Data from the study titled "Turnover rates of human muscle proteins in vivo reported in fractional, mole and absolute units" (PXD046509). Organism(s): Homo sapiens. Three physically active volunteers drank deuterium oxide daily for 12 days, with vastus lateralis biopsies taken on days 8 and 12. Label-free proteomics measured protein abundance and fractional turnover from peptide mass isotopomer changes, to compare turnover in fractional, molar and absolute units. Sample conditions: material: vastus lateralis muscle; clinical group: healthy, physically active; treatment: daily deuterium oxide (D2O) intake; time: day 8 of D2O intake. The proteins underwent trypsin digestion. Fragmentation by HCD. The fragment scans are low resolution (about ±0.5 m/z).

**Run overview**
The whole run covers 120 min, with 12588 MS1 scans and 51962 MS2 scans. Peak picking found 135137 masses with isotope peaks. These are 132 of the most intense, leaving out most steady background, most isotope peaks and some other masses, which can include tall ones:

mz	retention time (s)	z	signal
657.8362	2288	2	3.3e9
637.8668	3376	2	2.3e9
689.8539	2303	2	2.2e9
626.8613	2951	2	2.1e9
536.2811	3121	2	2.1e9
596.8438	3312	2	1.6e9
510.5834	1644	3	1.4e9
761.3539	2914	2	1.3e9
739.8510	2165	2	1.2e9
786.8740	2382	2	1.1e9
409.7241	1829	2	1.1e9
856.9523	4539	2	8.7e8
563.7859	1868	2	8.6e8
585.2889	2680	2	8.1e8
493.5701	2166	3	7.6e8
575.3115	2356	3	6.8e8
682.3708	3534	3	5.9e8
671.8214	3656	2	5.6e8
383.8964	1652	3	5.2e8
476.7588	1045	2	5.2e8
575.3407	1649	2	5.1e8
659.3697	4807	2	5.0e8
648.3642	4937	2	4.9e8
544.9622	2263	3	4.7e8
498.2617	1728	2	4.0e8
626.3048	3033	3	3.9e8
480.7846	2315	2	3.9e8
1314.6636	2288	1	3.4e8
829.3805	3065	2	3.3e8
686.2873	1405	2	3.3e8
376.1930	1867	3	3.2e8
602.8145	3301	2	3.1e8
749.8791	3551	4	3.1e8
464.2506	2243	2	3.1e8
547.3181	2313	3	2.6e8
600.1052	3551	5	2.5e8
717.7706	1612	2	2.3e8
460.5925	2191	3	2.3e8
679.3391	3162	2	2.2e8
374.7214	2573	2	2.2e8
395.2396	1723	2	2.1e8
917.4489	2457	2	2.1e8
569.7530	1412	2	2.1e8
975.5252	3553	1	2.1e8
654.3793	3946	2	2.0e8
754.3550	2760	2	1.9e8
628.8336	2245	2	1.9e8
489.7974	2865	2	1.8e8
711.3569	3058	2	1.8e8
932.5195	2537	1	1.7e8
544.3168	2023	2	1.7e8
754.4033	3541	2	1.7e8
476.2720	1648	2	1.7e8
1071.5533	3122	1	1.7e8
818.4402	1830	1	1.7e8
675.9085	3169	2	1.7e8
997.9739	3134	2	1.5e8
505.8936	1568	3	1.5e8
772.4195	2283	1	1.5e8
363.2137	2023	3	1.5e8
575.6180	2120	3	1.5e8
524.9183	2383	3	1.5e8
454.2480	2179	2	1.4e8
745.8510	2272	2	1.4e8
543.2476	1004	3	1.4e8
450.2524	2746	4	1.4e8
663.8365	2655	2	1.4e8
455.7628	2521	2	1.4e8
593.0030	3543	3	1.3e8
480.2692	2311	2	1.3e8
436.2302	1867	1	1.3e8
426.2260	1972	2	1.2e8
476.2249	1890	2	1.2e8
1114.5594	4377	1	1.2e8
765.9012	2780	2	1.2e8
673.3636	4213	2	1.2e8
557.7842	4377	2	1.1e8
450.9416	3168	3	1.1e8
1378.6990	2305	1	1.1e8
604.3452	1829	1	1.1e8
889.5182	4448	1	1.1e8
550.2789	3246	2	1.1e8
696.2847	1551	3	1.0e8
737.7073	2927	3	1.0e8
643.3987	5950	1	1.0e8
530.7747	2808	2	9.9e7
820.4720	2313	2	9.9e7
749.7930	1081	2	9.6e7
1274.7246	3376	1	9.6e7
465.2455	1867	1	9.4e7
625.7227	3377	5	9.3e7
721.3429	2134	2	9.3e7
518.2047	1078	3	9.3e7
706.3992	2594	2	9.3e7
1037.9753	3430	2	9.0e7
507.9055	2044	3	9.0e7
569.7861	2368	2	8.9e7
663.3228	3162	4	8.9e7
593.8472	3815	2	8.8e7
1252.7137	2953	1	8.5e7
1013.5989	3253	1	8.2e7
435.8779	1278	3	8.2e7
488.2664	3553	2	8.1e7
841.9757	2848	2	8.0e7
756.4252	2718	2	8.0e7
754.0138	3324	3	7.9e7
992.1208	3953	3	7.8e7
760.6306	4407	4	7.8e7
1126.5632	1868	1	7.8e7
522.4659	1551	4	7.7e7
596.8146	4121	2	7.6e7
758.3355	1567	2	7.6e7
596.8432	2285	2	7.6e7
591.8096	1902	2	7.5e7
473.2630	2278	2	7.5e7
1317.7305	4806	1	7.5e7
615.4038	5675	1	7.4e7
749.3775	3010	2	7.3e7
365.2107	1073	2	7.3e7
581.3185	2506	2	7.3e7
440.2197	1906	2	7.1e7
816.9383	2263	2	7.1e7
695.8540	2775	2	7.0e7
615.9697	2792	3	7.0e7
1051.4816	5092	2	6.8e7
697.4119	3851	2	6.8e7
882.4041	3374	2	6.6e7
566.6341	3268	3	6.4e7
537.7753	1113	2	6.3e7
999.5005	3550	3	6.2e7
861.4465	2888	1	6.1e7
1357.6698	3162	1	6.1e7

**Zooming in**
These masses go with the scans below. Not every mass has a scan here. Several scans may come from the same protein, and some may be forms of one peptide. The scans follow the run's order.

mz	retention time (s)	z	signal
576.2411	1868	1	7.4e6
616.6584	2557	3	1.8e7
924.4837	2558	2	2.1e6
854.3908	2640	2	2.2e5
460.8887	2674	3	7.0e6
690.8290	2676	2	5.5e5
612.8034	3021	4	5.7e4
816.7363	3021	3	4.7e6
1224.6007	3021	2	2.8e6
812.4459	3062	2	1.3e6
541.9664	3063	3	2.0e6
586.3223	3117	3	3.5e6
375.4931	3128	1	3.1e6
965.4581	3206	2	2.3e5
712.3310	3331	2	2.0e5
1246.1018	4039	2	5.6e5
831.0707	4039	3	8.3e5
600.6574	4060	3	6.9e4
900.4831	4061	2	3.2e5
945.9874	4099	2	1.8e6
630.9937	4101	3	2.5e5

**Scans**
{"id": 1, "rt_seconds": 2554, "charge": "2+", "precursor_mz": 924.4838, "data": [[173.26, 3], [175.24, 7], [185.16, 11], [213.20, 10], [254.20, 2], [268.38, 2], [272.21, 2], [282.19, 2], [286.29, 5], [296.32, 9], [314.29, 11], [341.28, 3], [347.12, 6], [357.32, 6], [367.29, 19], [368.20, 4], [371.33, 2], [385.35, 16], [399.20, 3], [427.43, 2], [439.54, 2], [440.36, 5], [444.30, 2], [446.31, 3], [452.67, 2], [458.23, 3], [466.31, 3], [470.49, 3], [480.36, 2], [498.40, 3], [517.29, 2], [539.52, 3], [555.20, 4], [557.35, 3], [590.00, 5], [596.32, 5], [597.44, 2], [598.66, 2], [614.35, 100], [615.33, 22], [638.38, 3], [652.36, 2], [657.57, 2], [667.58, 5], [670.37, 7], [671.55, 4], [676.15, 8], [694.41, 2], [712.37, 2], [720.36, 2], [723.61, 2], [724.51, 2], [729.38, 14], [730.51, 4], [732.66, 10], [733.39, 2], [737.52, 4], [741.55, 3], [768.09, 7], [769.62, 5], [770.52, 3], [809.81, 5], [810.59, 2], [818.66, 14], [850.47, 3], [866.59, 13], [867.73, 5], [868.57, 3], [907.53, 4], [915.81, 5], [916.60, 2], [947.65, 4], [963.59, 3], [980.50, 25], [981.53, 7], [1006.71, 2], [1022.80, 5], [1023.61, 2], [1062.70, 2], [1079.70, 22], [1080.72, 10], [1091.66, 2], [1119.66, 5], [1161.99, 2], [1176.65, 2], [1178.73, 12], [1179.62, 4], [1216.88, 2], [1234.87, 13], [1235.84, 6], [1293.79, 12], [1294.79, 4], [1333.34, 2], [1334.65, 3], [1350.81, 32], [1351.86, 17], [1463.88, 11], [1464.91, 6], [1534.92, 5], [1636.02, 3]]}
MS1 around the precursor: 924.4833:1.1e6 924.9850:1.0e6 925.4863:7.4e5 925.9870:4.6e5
Marked peaks:
m/z 175.24: y1
m/z 347.12: y3
m/z 446.31: y4
m/z 517.29: y5
m/z 614.35: y6
m/z 729.38: y7
m/z 866.59: y8
m/z 980.50: y9
m/z 1079.70: y10
m/z 1178.73: y11
m/z 590.00: y11 2+
m/z 1293.79: y12
m/z 1350.81: y13
m/z 676.15: y13 2+
m/z 1463.88: y14
m/z 732.66: y14 2+
m/z 1534.92: y15
m/z 768.09: y15 2+
m/z 1636.02: y16
m/z 818.66: y16 2+
m/z 213.20: b2
m/z 314.29: b3
m/z 385.35: b4
m/z 498.40: b5
m/z 670.37: b7
m/z 769.62: b8
m/z 1119.66: b11
m/z 1234.87: b12
m/z 272.21: y2-H2O
m/z 963.59: y9-NH3
m/z 1062.70: y10-NH3
m/z 296.32: b3-H2O
m/z 367.29: b4-H2O
m/z 1216.88: b12-H2O
m/z 185.16: a2
m/z 286.29: a3
m/z 357.32: a4
m/z 470.49: a5
m/z 741.55: a8
m/z 368.20: b4-H2O isotope
m/z 615.33: y6 isotope
m/z 671.55: b7 isotope
m/z 730.51: y7 isotope
m/z 770.52: b8 isotope
m/z 867.73: y8 isotope
m/z 981.53: y9 isotope
m/z 1080.72: y10 isotope
m/z 1179.62: y11 isotope
m/z 1235.84: b12 isotope
m/z 1294.79: y12 isotope
m/z 1351.86: y13 isotope
m/z 1464.91: y14 isotope
Call: LVTAIGDVVNHDPAVGDR
ID confidence: firm
Not ruled out: nothing close
Protein: Glycogen phosphorylase, muscle form (PYGM, P11217)

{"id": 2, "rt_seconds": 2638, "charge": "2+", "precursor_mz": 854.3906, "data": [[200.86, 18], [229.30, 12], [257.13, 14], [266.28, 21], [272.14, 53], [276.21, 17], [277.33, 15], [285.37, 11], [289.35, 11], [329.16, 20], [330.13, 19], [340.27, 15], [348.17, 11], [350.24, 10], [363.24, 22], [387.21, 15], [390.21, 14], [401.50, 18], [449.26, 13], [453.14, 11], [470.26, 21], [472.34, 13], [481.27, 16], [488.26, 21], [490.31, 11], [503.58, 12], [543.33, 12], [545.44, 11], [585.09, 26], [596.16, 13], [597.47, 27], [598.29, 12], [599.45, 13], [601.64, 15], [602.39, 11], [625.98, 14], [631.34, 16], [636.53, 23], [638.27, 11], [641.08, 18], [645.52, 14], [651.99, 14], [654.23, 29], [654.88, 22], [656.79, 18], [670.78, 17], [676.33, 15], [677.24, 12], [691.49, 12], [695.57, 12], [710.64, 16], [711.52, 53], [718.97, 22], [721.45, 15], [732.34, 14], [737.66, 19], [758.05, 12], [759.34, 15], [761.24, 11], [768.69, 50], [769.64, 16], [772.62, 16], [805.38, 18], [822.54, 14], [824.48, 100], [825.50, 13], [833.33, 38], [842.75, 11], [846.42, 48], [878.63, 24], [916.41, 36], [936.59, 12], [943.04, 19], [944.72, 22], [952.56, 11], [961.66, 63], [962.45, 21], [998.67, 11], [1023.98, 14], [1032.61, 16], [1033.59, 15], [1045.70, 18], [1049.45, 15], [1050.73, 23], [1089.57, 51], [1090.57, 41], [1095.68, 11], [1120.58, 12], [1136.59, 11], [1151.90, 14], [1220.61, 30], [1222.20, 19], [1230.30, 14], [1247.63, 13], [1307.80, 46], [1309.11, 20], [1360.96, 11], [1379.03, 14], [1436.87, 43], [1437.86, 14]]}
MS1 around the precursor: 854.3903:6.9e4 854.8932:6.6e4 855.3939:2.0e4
Marked peaks:
m/z 276.21: y2
m/z 363.24: y3
m/z 597.47: y5
m/z 711.52: y6
m/z 824.48: y7
m/z 961.66: y8
m/z 481.27: y8 2+
m/z 1032.61: y9
m/z 1089.57: y10
m/z 545.44: y10 2+
m/z 1220.61: y11
m/z 1307.80: y12
m/z 1436.87: y13
m/z 718.97: y13 2+
m/z 768.69: y14 2+
m/z 272.14: b2
m/z 488.26: b4
m/z 676.33: b6
m/z 470.26: b4-H2O
m/z 598.29: y5 isotope
m/z 825.50: y7 isotope
m/z 1090.57: y10 isotope
m/z 1437.86: y13 isotope
Call: (carb)-EVESMGAHLNAYSTR
ID confidence: good
Not ruled out: nothing close
Protein: Cytochrome b-c1 complex subunit 1, mitochondrial (UQCRC1, P31930)

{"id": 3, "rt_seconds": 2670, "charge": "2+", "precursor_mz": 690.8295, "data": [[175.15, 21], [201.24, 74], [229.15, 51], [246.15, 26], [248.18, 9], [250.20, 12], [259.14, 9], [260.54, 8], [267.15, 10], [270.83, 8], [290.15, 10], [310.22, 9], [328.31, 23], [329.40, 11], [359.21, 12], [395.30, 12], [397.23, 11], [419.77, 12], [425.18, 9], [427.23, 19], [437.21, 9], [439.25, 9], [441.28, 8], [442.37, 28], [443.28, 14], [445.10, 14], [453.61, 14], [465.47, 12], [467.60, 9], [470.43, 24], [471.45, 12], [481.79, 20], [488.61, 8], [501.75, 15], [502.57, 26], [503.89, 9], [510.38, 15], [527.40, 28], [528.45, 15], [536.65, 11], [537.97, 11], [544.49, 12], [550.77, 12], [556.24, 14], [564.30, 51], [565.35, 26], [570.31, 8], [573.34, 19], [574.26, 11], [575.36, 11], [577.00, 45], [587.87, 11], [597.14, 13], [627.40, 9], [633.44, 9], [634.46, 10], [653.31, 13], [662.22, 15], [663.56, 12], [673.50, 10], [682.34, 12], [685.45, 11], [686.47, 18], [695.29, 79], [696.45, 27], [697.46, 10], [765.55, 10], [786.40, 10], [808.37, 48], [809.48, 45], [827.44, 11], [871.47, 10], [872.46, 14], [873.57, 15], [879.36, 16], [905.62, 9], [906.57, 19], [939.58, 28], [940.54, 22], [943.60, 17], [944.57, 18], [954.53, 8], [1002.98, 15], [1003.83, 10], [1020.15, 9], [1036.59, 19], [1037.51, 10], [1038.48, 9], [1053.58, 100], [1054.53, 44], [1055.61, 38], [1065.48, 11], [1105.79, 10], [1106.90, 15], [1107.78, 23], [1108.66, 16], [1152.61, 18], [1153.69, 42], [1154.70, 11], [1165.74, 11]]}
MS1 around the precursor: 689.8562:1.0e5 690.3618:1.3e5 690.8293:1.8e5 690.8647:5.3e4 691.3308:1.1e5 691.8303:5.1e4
Marked peaks:
m/z 175.15: y1
m/z 290.15: y2
m/z 427.23: y3
m/z 564.30: y4
m/z 695.29: y5
m/z 808.37: y6
m/z 939.58: y7
m/z 470.43: y7 2+
m/z 1053.58: y8
m/z 1152.61: y9
m/z 577.00: y9 2+
m/z 229.15: b2
m/z 328.31: b3
m/z 442.37: b4
m/z 573.34: b5
m/z 686.47: b6
m/z 954.53: b8
m/z 310.22: b3-H2O
m/z 425.18: b4-NH3
m/z 201.24: a2
m/z 696.45: y5 isotope
m/z 1054.53: y8 isotope
Call: DIVNMLMHHDR
ID confidence: firm
Not ruled out: nothing close
Protein: Glycogen phosphorylase, muscle form (PYGM, P11217) (or a close relative)

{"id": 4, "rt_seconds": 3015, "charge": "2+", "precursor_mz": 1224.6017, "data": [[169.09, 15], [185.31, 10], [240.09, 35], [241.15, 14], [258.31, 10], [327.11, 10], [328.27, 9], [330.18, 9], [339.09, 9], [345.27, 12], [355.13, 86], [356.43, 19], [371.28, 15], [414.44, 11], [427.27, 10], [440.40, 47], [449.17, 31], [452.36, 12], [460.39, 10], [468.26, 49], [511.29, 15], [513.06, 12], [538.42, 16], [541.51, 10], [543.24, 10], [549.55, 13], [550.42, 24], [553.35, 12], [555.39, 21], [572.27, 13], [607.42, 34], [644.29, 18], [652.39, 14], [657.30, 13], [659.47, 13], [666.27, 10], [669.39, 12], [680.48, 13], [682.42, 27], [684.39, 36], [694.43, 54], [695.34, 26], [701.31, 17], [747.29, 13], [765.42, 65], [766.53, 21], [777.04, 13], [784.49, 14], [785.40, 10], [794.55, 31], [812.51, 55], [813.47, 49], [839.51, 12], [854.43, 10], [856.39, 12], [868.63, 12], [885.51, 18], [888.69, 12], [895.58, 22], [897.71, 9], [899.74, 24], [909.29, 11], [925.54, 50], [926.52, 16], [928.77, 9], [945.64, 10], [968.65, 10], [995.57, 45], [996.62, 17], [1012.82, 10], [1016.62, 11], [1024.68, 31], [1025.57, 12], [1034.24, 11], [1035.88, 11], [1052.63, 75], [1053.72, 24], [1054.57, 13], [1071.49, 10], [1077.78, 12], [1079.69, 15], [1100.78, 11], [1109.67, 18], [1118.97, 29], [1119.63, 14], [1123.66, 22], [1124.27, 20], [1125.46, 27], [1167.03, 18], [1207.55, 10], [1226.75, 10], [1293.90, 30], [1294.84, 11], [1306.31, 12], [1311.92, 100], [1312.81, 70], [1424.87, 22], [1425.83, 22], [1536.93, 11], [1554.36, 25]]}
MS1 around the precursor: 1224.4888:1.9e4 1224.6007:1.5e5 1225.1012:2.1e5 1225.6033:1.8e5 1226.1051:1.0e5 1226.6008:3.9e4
Marked peaks:
m/z 449.17: y4
m/z 550.42: y5
m/z 607.42: y6
m/z 694.43: y7
m/z 765.42: y8
m/z 995.57: y10
m/z 1052.63: y11
m/z 1123.66: y12
m/z 1424.87: y15
m/z 777.04: y16 2+
m/z 452.36: b5
m/z 680.48: b7
m/z 1024.68: b10
m/z 1119.63: b11-H2O
m/z 1536.93: b16-H2O
m/z 185.31: a2
m/z 868.63: a9
m/z 1109.67: a11 or y23-H2O 2+
m/z 695.34: y7 isotope
m/z 766.53: y8 isotope
m/z 1025.57: b10 isotope
m/z 1053.72: y11 isotope
m/z 1425.83: y15 isotope
Call: VIPAADLSEQISTAGTEASGTGNMK
ID confidence: firm
Not ruled out: nothing close
Protein: Glycogen phosphorylase, muscle form (PYGM, P11217)

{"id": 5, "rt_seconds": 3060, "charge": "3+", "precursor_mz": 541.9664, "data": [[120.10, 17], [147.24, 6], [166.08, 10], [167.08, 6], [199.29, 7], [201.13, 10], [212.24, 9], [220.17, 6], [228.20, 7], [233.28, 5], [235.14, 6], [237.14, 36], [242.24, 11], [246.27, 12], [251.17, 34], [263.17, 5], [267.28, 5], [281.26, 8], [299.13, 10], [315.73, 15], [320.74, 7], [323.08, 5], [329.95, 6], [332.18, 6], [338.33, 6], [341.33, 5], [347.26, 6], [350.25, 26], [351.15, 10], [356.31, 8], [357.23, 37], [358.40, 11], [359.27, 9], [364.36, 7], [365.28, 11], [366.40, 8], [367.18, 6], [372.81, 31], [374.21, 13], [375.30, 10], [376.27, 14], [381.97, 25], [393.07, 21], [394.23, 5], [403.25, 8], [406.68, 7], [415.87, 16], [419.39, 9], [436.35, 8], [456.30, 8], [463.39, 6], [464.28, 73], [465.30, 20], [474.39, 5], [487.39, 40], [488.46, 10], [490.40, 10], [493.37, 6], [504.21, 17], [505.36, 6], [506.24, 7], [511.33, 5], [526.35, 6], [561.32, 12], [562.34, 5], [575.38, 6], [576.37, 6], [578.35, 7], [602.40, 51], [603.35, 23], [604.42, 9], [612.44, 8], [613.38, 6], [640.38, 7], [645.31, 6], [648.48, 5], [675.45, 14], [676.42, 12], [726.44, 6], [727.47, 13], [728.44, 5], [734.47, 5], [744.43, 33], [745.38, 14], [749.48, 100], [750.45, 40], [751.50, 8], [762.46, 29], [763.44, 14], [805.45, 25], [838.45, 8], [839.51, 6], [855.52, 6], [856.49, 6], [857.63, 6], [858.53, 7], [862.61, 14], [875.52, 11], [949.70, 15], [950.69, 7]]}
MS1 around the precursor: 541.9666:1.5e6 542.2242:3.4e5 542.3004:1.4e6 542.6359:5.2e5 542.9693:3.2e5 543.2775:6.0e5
Marked peaks:
m/z 147.24: y1
m/z 246.27: y2
m/z 374.21: y3
m/z 487.39: y4
m/z 602.40: y5
m/z 749.48: y6
m/z 862.61: y7
m/z 949.70: y8
m/z 237.14: b2
m/z 350.25: b3
m/z 464.28: b4
m/z 561.32: b5
m/z 281.26: b5 2+
m/z 675.45: b6
m/z 762.46: b7
m/z 381.97: b7 2+
m/z 875.52: b8
m/z 228.20: y2-H2O
m/z 356.31: y3-H2O
m/z 357.23: y3-NH3
m/z 744.43: b7-H2O
m/z 372.81: b7-H2O 2+
m/z 858.53: b8-NH3
m/z 120.10: imm(F)
m/z 358.40: y3-NH3 isotope
m/z 465.30: b4 isotope
m/z 488.46: y4 isotope
m/z 562.34: b5 isotope
m/z 603.35: y5 isotope
m/z 745.38: b7-H2O isotope
m/z 750.45: y6 isotope
m/z 763.44: b7 isotope
m/z 950.69: y8 isotope
Call: VHINPNSLFDIQVK
ID confidence: firm
Not ruled out: nothing close
Protein: Glycogen phosphorylase, muscle form (PYGM, P11217)

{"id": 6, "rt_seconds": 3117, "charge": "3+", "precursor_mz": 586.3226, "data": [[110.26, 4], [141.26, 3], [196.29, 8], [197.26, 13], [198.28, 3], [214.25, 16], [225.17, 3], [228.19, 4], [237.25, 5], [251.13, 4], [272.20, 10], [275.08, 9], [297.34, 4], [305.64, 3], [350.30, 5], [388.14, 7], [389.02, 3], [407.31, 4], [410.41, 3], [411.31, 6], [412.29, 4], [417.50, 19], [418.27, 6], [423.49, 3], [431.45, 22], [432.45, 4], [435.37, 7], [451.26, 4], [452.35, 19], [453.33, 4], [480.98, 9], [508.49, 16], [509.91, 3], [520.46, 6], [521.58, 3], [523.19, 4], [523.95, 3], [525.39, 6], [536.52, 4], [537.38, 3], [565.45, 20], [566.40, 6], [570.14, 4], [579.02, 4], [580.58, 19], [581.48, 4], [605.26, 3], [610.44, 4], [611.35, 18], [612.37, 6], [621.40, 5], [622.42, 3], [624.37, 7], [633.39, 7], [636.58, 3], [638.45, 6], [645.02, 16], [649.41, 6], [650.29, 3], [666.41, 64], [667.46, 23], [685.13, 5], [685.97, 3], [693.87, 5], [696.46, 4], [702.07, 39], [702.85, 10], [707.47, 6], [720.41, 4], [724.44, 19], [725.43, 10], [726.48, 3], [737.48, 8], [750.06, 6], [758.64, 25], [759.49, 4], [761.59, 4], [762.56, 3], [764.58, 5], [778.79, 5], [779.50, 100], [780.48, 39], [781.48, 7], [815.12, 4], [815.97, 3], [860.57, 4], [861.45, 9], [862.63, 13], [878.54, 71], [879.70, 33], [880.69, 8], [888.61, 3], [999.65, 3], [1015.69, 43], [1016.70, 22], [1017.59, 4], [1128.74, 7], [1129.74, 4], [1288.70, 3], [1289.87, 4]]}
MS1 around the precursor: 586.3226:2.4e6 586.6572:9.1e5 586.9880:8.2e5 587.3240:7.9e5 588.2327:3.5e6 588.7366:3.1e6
Marked peaks:
m/z 452.35: y3
m/z 565.45: y4
m/z 666.41: y5
m/z 779.50: y6
m/z 878.54: y7
m/z 1015.69: y8
m/z 508.49: y8 2+
m/z 1128.74: y9
m/z 1288.70: y10
m/z 702.07: y11 2+
m/z 758.64: y12 2+
m/z 815.12: y13 2+
m/z 272.20: y2-NH3
m/z 649.41: y5-NH3
m/z 611.35: b5-H2O
m/z 724.44: b6-H2O
m/z 480.98: b8-H2O 2+
m/z 214.25: a2
m/z 580.58: prec-H2O 3+
m/z 110.26: imm(H)
m/z 453.33: y3 isotope
m/z 566.40: y4 isotope
m/z 667.46: y5 isotope
m/z 780.48: y6 isotope
m/z 879.70: y7 isotope
m/z 1016.70: y8 isotope
m/z 1129.74: y9 isotope
Call: QLLNC(cam)LHVITLYNR
ID confidence: firm
Not ruled out: nothing close
Protein: Glycogen phosphorylase, muscle form (PYGM, P11217)

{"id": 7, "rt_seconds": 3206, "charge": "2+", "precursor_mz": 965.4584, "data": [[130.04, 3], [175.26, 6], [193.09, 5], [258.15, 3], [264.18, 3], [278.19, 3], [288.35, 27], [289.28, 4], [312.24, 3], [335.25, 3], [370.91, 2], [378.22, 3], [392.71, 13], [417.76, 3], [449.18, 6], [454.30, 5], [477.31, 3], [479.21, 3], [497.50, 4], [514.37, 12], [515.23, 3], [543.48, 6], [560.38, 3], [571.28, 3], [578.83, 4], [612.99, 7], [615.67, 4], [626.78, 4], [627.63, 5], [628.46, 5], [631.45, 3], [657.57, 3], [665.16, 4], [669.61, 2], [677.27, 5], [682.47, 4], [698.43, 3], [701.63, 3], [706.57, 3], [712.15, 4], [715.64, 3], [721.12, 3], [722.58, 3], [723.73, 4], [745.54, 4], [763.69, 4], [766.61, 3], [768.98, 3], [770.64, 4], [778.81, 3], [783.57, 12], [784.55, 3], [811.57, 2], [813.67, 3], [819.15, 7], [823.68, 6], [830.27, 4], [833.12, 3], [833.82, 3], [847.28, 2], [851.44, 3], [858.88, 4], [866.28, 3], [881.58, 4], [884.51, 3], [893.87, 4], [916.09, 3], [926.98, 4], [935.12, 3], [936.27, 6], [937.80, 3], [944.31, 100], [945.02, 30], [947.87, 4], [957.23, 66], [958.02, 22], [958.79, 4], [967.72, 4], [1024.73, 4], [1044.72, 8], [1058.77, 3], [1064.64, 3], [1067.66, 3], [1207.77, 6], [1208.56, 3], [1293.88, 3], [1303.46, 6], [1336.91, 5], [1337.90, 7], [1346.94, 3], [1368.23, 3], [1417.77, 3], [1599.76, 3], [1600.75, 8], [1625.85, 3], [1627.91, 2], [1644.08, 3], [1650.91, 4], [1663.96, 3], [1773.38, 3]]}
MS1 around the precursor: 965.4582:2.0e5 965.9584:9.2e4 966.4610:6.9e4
Marked peaks:
m/z 175.26: y1
m/z 288.35: y2
m/z 514.37: y4
m/z 627.63: y5
m/z 783.57: y6
m/z 264.18: b2
m/z 378.22: b3
m/z 449.18: b4
m/z 766.61: y6-NH3
m/z 881.58: y7-NH3
m/z 1207.77: y9-NH3
m/z 560.38: b5-NH3
m/z 851.44: b7-H2O
m/z 1625.85: b13-NH3
m/z 515.23: y4 isotope
m/z 784.55: y6 isotope
Call: (carb)-GYNAQEYYDRIPELR
ID confidence: good
Not ruled out: nothing close
Protein: Glycogen phosphorylase, muscle form (PYGM, P11217)

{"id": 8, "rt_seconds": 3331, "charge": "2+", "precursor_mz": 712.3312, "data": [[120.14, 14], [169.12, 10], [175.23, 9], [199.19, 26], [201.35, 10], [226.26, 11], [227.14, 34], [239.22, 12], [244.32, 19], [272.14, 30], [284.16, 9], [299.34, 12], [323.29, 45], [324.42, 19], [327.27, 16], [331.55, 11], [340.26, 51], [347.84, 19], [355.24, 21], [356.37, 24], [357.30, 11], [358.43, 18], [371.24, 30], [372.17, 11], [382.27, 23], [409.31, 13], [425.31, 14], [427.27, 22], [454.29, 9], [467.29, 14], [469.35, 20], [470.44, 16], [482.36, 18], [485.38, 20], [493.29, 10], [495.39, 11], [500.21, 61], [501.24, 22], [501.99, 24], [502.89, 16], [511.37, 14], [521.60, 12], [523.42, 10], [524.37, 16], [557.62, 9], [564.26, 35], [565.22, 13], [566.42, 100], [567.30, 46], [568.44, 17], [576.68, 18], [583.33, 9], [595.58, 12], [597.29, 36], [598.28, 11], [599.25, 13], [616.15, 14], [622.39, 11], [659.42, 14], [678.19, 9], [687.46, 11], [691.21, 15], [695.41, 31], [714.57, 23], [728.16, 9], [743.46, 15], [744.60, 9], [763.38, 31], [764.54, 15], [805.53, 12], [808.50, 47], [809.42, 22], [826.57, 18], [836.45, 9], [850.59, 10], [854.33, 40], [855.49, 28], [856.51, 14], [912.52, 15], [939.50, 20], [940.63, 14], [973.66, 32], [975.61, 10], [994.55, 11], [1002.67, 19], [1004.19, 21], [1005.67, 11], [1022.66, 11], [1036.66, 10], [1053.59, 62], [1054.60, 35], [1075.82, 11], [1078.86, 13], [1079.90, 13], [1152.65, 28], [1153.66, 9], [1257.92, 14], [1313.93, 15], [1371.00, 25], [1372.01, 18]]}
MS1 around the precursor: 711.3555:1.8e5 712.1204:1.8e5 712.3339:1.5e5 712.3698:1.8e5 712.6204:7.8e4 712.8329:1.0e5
Relative to scan 3, this peptide measures about 43.00 Da heavier. Recurring here: that scan's y1, y3, y4, y5, y6, y7, y8 and y9. Moved by the same mass: that scan's b2 to 272.14, b3 to 371.24, b4 to 485.38.
Marked peaks:
m/z 175.23: y1
m/z 427.27: y3
m/z 564.26: y4
m/z 695.41: y5
m/z 808.50: y6
m/z 939.50: y7
m/z 1053.59: y8
m/z 1152.65: y9
m/z 272.14: b2
m/z 371.24: b3
m/z 485.38: b4
m/z 409.31: y3-H2O
m/z 467.29: b4-H2O
m/z 244.32: a2
m/z 372.17: b3 isotope
m/z 565.22: y4 isotope
m/z 809.42: y6 isotope
m/z 940.63: y7 isotope
m/z 1054.60: y8 isotope
m/z 1153.66: y9 isotope
Call: (carb)-DIVNMLMHHDR
ID confidence: fair
Not ruled out: nothing close
Protein: Glycogen phosphorylase, muscle form (PYGM, P11217) (or a close relative), if the peptide is right

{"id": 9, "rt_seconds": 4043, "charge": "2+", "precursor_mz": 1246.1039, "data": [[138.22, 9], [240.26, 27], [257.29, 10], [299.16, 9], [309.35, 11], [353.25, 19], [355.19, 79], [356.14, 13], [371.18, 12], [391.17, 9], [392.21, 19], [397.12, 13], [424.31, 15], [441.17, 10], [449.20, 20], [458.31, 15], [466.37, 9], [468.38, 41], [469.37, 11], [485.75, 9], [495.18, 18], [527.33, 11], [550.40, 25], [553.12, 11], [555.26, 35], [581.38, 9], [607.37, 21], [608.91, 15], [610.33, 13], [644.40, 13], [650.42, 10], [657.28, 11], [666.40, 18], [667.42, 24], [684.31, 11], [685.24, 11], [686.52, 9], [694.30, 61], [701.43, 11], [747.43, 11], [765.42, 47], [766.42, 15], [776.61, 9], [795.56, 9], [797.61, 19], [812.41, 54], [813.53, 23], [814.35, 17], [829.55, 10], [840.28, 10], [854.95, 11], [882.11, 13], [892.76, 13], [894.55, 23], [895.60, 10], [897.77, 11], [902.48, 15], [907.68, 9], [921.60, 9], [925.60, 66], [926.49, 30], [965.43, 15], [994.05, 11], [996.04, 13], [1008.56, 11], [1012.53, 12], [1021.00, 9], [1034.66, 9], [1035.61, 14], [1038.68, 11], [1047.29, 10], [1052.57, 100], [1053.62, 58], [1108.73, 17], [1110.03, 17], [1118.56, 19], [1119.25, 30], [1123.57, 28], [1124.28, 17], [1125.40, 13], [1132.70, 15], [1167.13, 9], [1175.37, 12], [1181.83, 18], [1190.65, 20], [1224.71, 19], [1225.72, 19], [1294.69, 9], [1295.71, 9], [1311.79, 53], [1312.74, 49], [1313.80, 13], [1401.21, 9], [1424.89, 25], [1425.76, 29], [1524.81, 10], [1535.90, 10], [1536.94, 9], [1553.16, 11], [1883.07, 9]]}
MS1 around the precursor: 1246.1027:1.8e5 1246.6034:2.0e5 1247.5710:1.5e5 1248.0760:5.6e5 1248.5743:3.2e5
Relative to scan 4, the neutral mass is about 43.00 Da heavier. The peaks in common include that scan's y4, y5, y6, y7, y8, y11, y12 and y15. Moved by the same mass: scan 4's b5 to 495.18.
Marked peaks:
m/z 392.21: y3
m/z 449.20: y4
m/z 550.40: y5
m/z 607.37: y6
m/z 694.30: y7
m/z 765.42: y8
m/z 894.55: y9
m/z 1052.57: y11
m/z 1123.57: y12
m/z 1224.71: y13
m/z 1311.79: y14
m/z 1424.89: y15
m/z 1118.56: y23 2+
m/z 1175.37: y24 2+
m/z 353.25: b3
m/z 424.31: b4
m/z 495.18: b5
m/z 610.33: b6
m/z 747.43: y8-H2O
m/z 1035.61: y11-NH3
m/z 1294.69: y14-NH3
m/z 921.60: b9-H2O
m/z 1034.66: y21 2+ or y11-H2O
m/z 766.42: y8 isotope
m/z 895.60: y9 isotope
m/z 1053.62: y11 isotope
m/z 1295.71: y14-NH3 isotope
m/z 1312.74: y14 isotope
Call: (carb)-VIPAADLSEQISTAGTEASGTGNMK
ID confidence: good
Not ruled out: nothing close
Protein: Glycogen phosphorylase, muscle form (PYGM, P11217)

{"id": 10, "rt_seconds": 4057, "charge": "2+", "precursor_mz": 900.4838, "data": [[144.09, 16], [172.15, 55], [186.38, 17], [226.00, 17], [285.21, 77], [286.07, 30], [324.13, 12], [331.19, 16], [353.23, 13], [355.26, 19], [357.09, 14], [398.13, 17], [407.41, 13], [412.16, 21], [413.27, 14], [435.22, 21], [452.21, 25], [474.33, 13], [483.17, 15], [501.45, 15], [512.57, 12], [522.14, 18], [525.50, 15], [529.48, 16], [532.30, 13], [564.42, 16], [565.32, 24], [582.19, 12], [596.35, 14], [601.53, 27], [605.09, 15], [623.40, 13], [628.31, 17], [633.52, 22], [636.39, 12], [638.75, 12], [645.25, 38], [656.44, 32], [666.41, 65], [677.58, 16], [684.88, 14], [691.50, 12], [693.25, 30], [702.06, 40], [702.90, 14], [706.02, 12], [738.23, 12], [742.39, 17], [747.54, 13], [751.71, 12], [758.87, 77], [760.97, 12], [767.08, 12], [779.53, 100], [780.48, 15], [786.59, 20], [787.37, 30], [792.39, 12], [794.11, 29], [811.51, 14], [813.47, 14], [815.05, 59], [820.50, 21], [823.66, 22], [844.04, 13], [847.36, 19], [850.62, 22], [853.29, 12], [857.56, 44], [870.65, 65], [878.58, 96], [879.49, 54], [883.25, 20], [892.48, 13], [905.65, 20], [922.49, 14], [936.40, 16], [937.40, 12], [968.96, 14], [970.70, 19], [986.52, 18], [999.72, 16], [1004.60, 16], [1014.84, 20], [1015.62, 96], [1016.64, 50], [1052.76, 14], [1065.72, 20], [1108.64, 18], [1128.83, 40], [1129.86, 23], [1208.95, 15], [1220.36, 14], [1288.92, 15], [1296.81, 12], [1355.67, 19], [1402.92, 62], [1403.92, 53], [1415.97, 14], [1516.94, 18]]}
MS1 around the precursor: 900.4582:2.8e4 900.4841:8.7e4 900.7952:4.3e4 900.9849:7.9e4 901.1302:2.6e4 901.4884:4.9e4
Relative to scan 6, the neutral mass is about 43.01 Da heavier. The peaks in common include that scan's y5, y6, y7, y8, y9, y11 2+, y12 2+ and y13 2+.
Marked peaks:
m/z 452.21: y3
m/z 565.32: y4
m/z 666.41: y5
m/z 779.53: y6
m/z 878.58: y7
m/z 1015.62: y8
m/z 1128.83: y9
m/z 645.25: y10 2+
m/z 1402.92: y11
m/z 702.06: y11 2+
m/z 758.87: y12 2+
m/z 815.05: y13 2+
m/z 172.15: b1
m/z 285.21: b2
m/z 922.49: b7
m/z 435.22: y3-NH3
m/z 1004.60: b8-NH3
m/z 144.09: a1
m/z 780.48: y6 isotope
m/z 879.49: y7 isotope
m/z 1016.64: y8 isotope
m/z 1129.86: y9 isotope
m/z 1403.92: y11 isotope
Call: (carb)-QLLNC(cam)LHVITLYNR
ID confidence: good
Not ruled out: nothing close
Protein: Glycogen phosphorylase, muscle form (PYGM, P11217)

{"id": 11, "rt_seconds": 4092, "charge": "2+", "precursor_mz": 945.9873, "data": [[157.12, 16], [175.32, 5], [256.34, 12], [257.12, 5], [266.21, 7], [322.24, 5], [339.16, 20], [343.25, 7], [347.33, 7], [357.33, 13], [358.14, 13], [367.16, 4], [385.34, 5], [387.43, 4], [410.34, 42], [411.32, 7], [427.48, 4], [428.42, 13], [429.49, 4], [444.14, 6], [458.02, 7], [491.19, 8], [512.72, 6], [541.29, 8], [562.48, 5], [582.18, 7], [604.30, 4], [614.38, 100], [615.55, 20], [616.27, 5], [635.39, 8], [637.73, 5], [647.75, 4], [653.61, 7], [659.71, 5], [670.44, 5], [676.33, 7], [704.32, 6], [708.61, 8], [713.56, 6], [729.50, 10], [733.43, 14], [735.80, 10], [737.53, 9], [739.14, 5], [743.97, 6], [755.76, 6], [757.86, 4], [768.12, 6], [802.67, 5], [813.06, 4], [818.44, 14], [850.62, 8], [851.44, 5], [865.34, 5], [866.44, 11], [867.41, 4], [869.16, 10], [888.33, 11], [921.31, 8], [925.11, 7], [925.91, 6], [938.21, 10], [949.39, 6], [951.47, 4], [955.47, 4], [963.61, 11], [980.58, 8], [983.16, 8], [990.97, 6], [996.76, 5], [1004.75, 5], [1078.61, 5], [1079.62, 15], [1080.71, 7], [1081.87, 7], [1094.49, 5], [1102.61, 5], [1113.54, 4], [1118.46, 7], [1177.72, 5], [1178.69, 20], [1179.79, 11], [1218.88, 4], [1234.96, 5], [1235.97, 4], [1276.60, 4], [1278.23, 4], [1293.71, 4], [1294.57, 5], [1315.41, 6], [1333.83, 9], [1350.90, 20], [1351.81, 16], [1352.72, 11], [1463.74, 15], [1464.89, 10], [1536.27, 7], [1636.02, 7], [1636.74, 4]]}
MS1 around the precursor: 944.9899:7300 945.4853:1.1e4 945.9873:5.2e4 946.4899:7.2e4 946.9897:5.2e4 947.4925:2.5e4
Relative to scan 1, this peptide measures about 43.01 Da heavier. Recurring here: scan 1's y10, y11, y12, y13, y14, y15 2+, y16 and y16 2+. Shifted by that mass: that scan's b2 to 256.34, b3 to 357.33, b4 to 428.42, b5 to 541.29, b7 to 713.56.
Marked peaks:
m/z 175.32: y1
m/z 347.33: y3
m/z 614.38: y6
m/z 729.50: y7
m/z 866.44: y8
m/z 980.58: y9
m/z 1079.62: y10
m/z 1178.69: y11
m/z 1293.71: y12
m/z 1350.90: y13
m/z 1463.74: y14
m/z 768.12: y15 2+
m/z 1636.02: y16
m/z 818.44: y16 2+
m/z 157.12: b1
m/z 256.34: b2
m/z 357.33: b3
m/z 428.42: b4
m/z 541.29: b5
m/z 713.56: b7
m/z 963.61: y9-NH3
m/z 1276.60: y12-NH3
m/z 1333.83: y13-NH3
m/z 339.16: b3-H2O
m/z 410.34: b4-H2O
m/z 411.32: b4-H2O isotope
m/z 429.49: b4 isotope
m/z 615.55: y6 isotope
m/z 867.41: y8 isotope
m/z 1080.71: y10 isotope
m/z 1179.79: y11 isotope
m/z 1351.81: y13 isotope
m/z 1464.89: y14 isotope
Call: (carb)-LVTAIGDVVNHDPAVGDR
ID confidence: good
Not ruled out: nothing close
Protein: Glycogen phosphorylase, muscle form (PYGM, P11217)

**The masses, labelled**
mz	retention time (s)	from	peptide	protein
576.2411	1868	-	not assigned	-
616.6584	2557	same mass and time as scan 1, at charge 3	LVTAIGDVVNHDPAVGDR	PYGM
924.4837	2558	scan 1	LVTAIGDVVNHDPAVGDR	PYGM
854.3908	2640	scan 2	(carb)-EVESMGAHLNAYSTR	UQCRC1
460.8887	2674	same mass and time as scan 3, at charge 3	DIVNMLMHHDR	PYGM (or a close relative)
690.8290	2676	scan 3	DIVNMLMHHDR	PYGM (or a close relative)
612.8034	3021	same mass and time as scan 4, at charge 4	VIPAADLSEQISTAGTEASGTGNMK	PYGM
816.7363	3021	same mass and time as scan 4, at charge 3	VIPAADLSEQISTAGTEASGTGNMK	PYGM
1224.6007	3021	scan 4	VIPAADLSEQISTAGTEASGTGNMK	PYGM
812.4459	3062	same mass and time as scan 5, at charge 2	VHINPNSLFDIQVK	PYGM
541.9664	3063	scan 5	VHINPNSLFDIQVK	PYGM
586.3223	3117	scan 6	QLLNC(cam)LHVITLYNR	PYGM
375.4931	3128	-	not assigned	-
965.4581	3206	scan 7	(carb)-GYNAQEYYDRIPELR	PYGM
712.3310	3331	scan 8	(carb)-DIVNMLMHHDR (uncertain)	PYGM (or a close relative), if the peptide is right
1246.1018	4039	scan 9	(carb)-VIPAADLSEQISTAGTEASGTGNMK	PYGM
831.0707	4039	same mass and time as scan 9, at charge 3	(carb)-VIPAADLSEQISTAGTEASGTGNMK	PYGM
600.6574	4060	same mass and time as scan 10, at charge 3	(carb)-QLLNC(cam)LHVITLYNR	PYGM
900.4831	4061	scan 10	(carb)-QLLNC(cam)LHVITLYNR	PYGM
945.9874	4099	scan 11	(carb)-LVTAIGDVVNHDPAVGDR	PYGM
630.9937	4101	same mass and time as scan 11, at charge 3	(carb)-LVTAIGDVVNHDPAVGDR	PYGM

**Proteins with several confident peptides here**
- Scans 1, 3, 4, 5, 6, 7, 9, 10 and 11: 6 peptides of Glycogen phosphorylase, muscle form (PYGM, P11217). These scans cover residues 556-569, 577-590, 623-640, 657-681, 726-740 and 761-771 of its 842 residues. 1 of the peptides could also come from a close relative. Scan 8 may belong here too.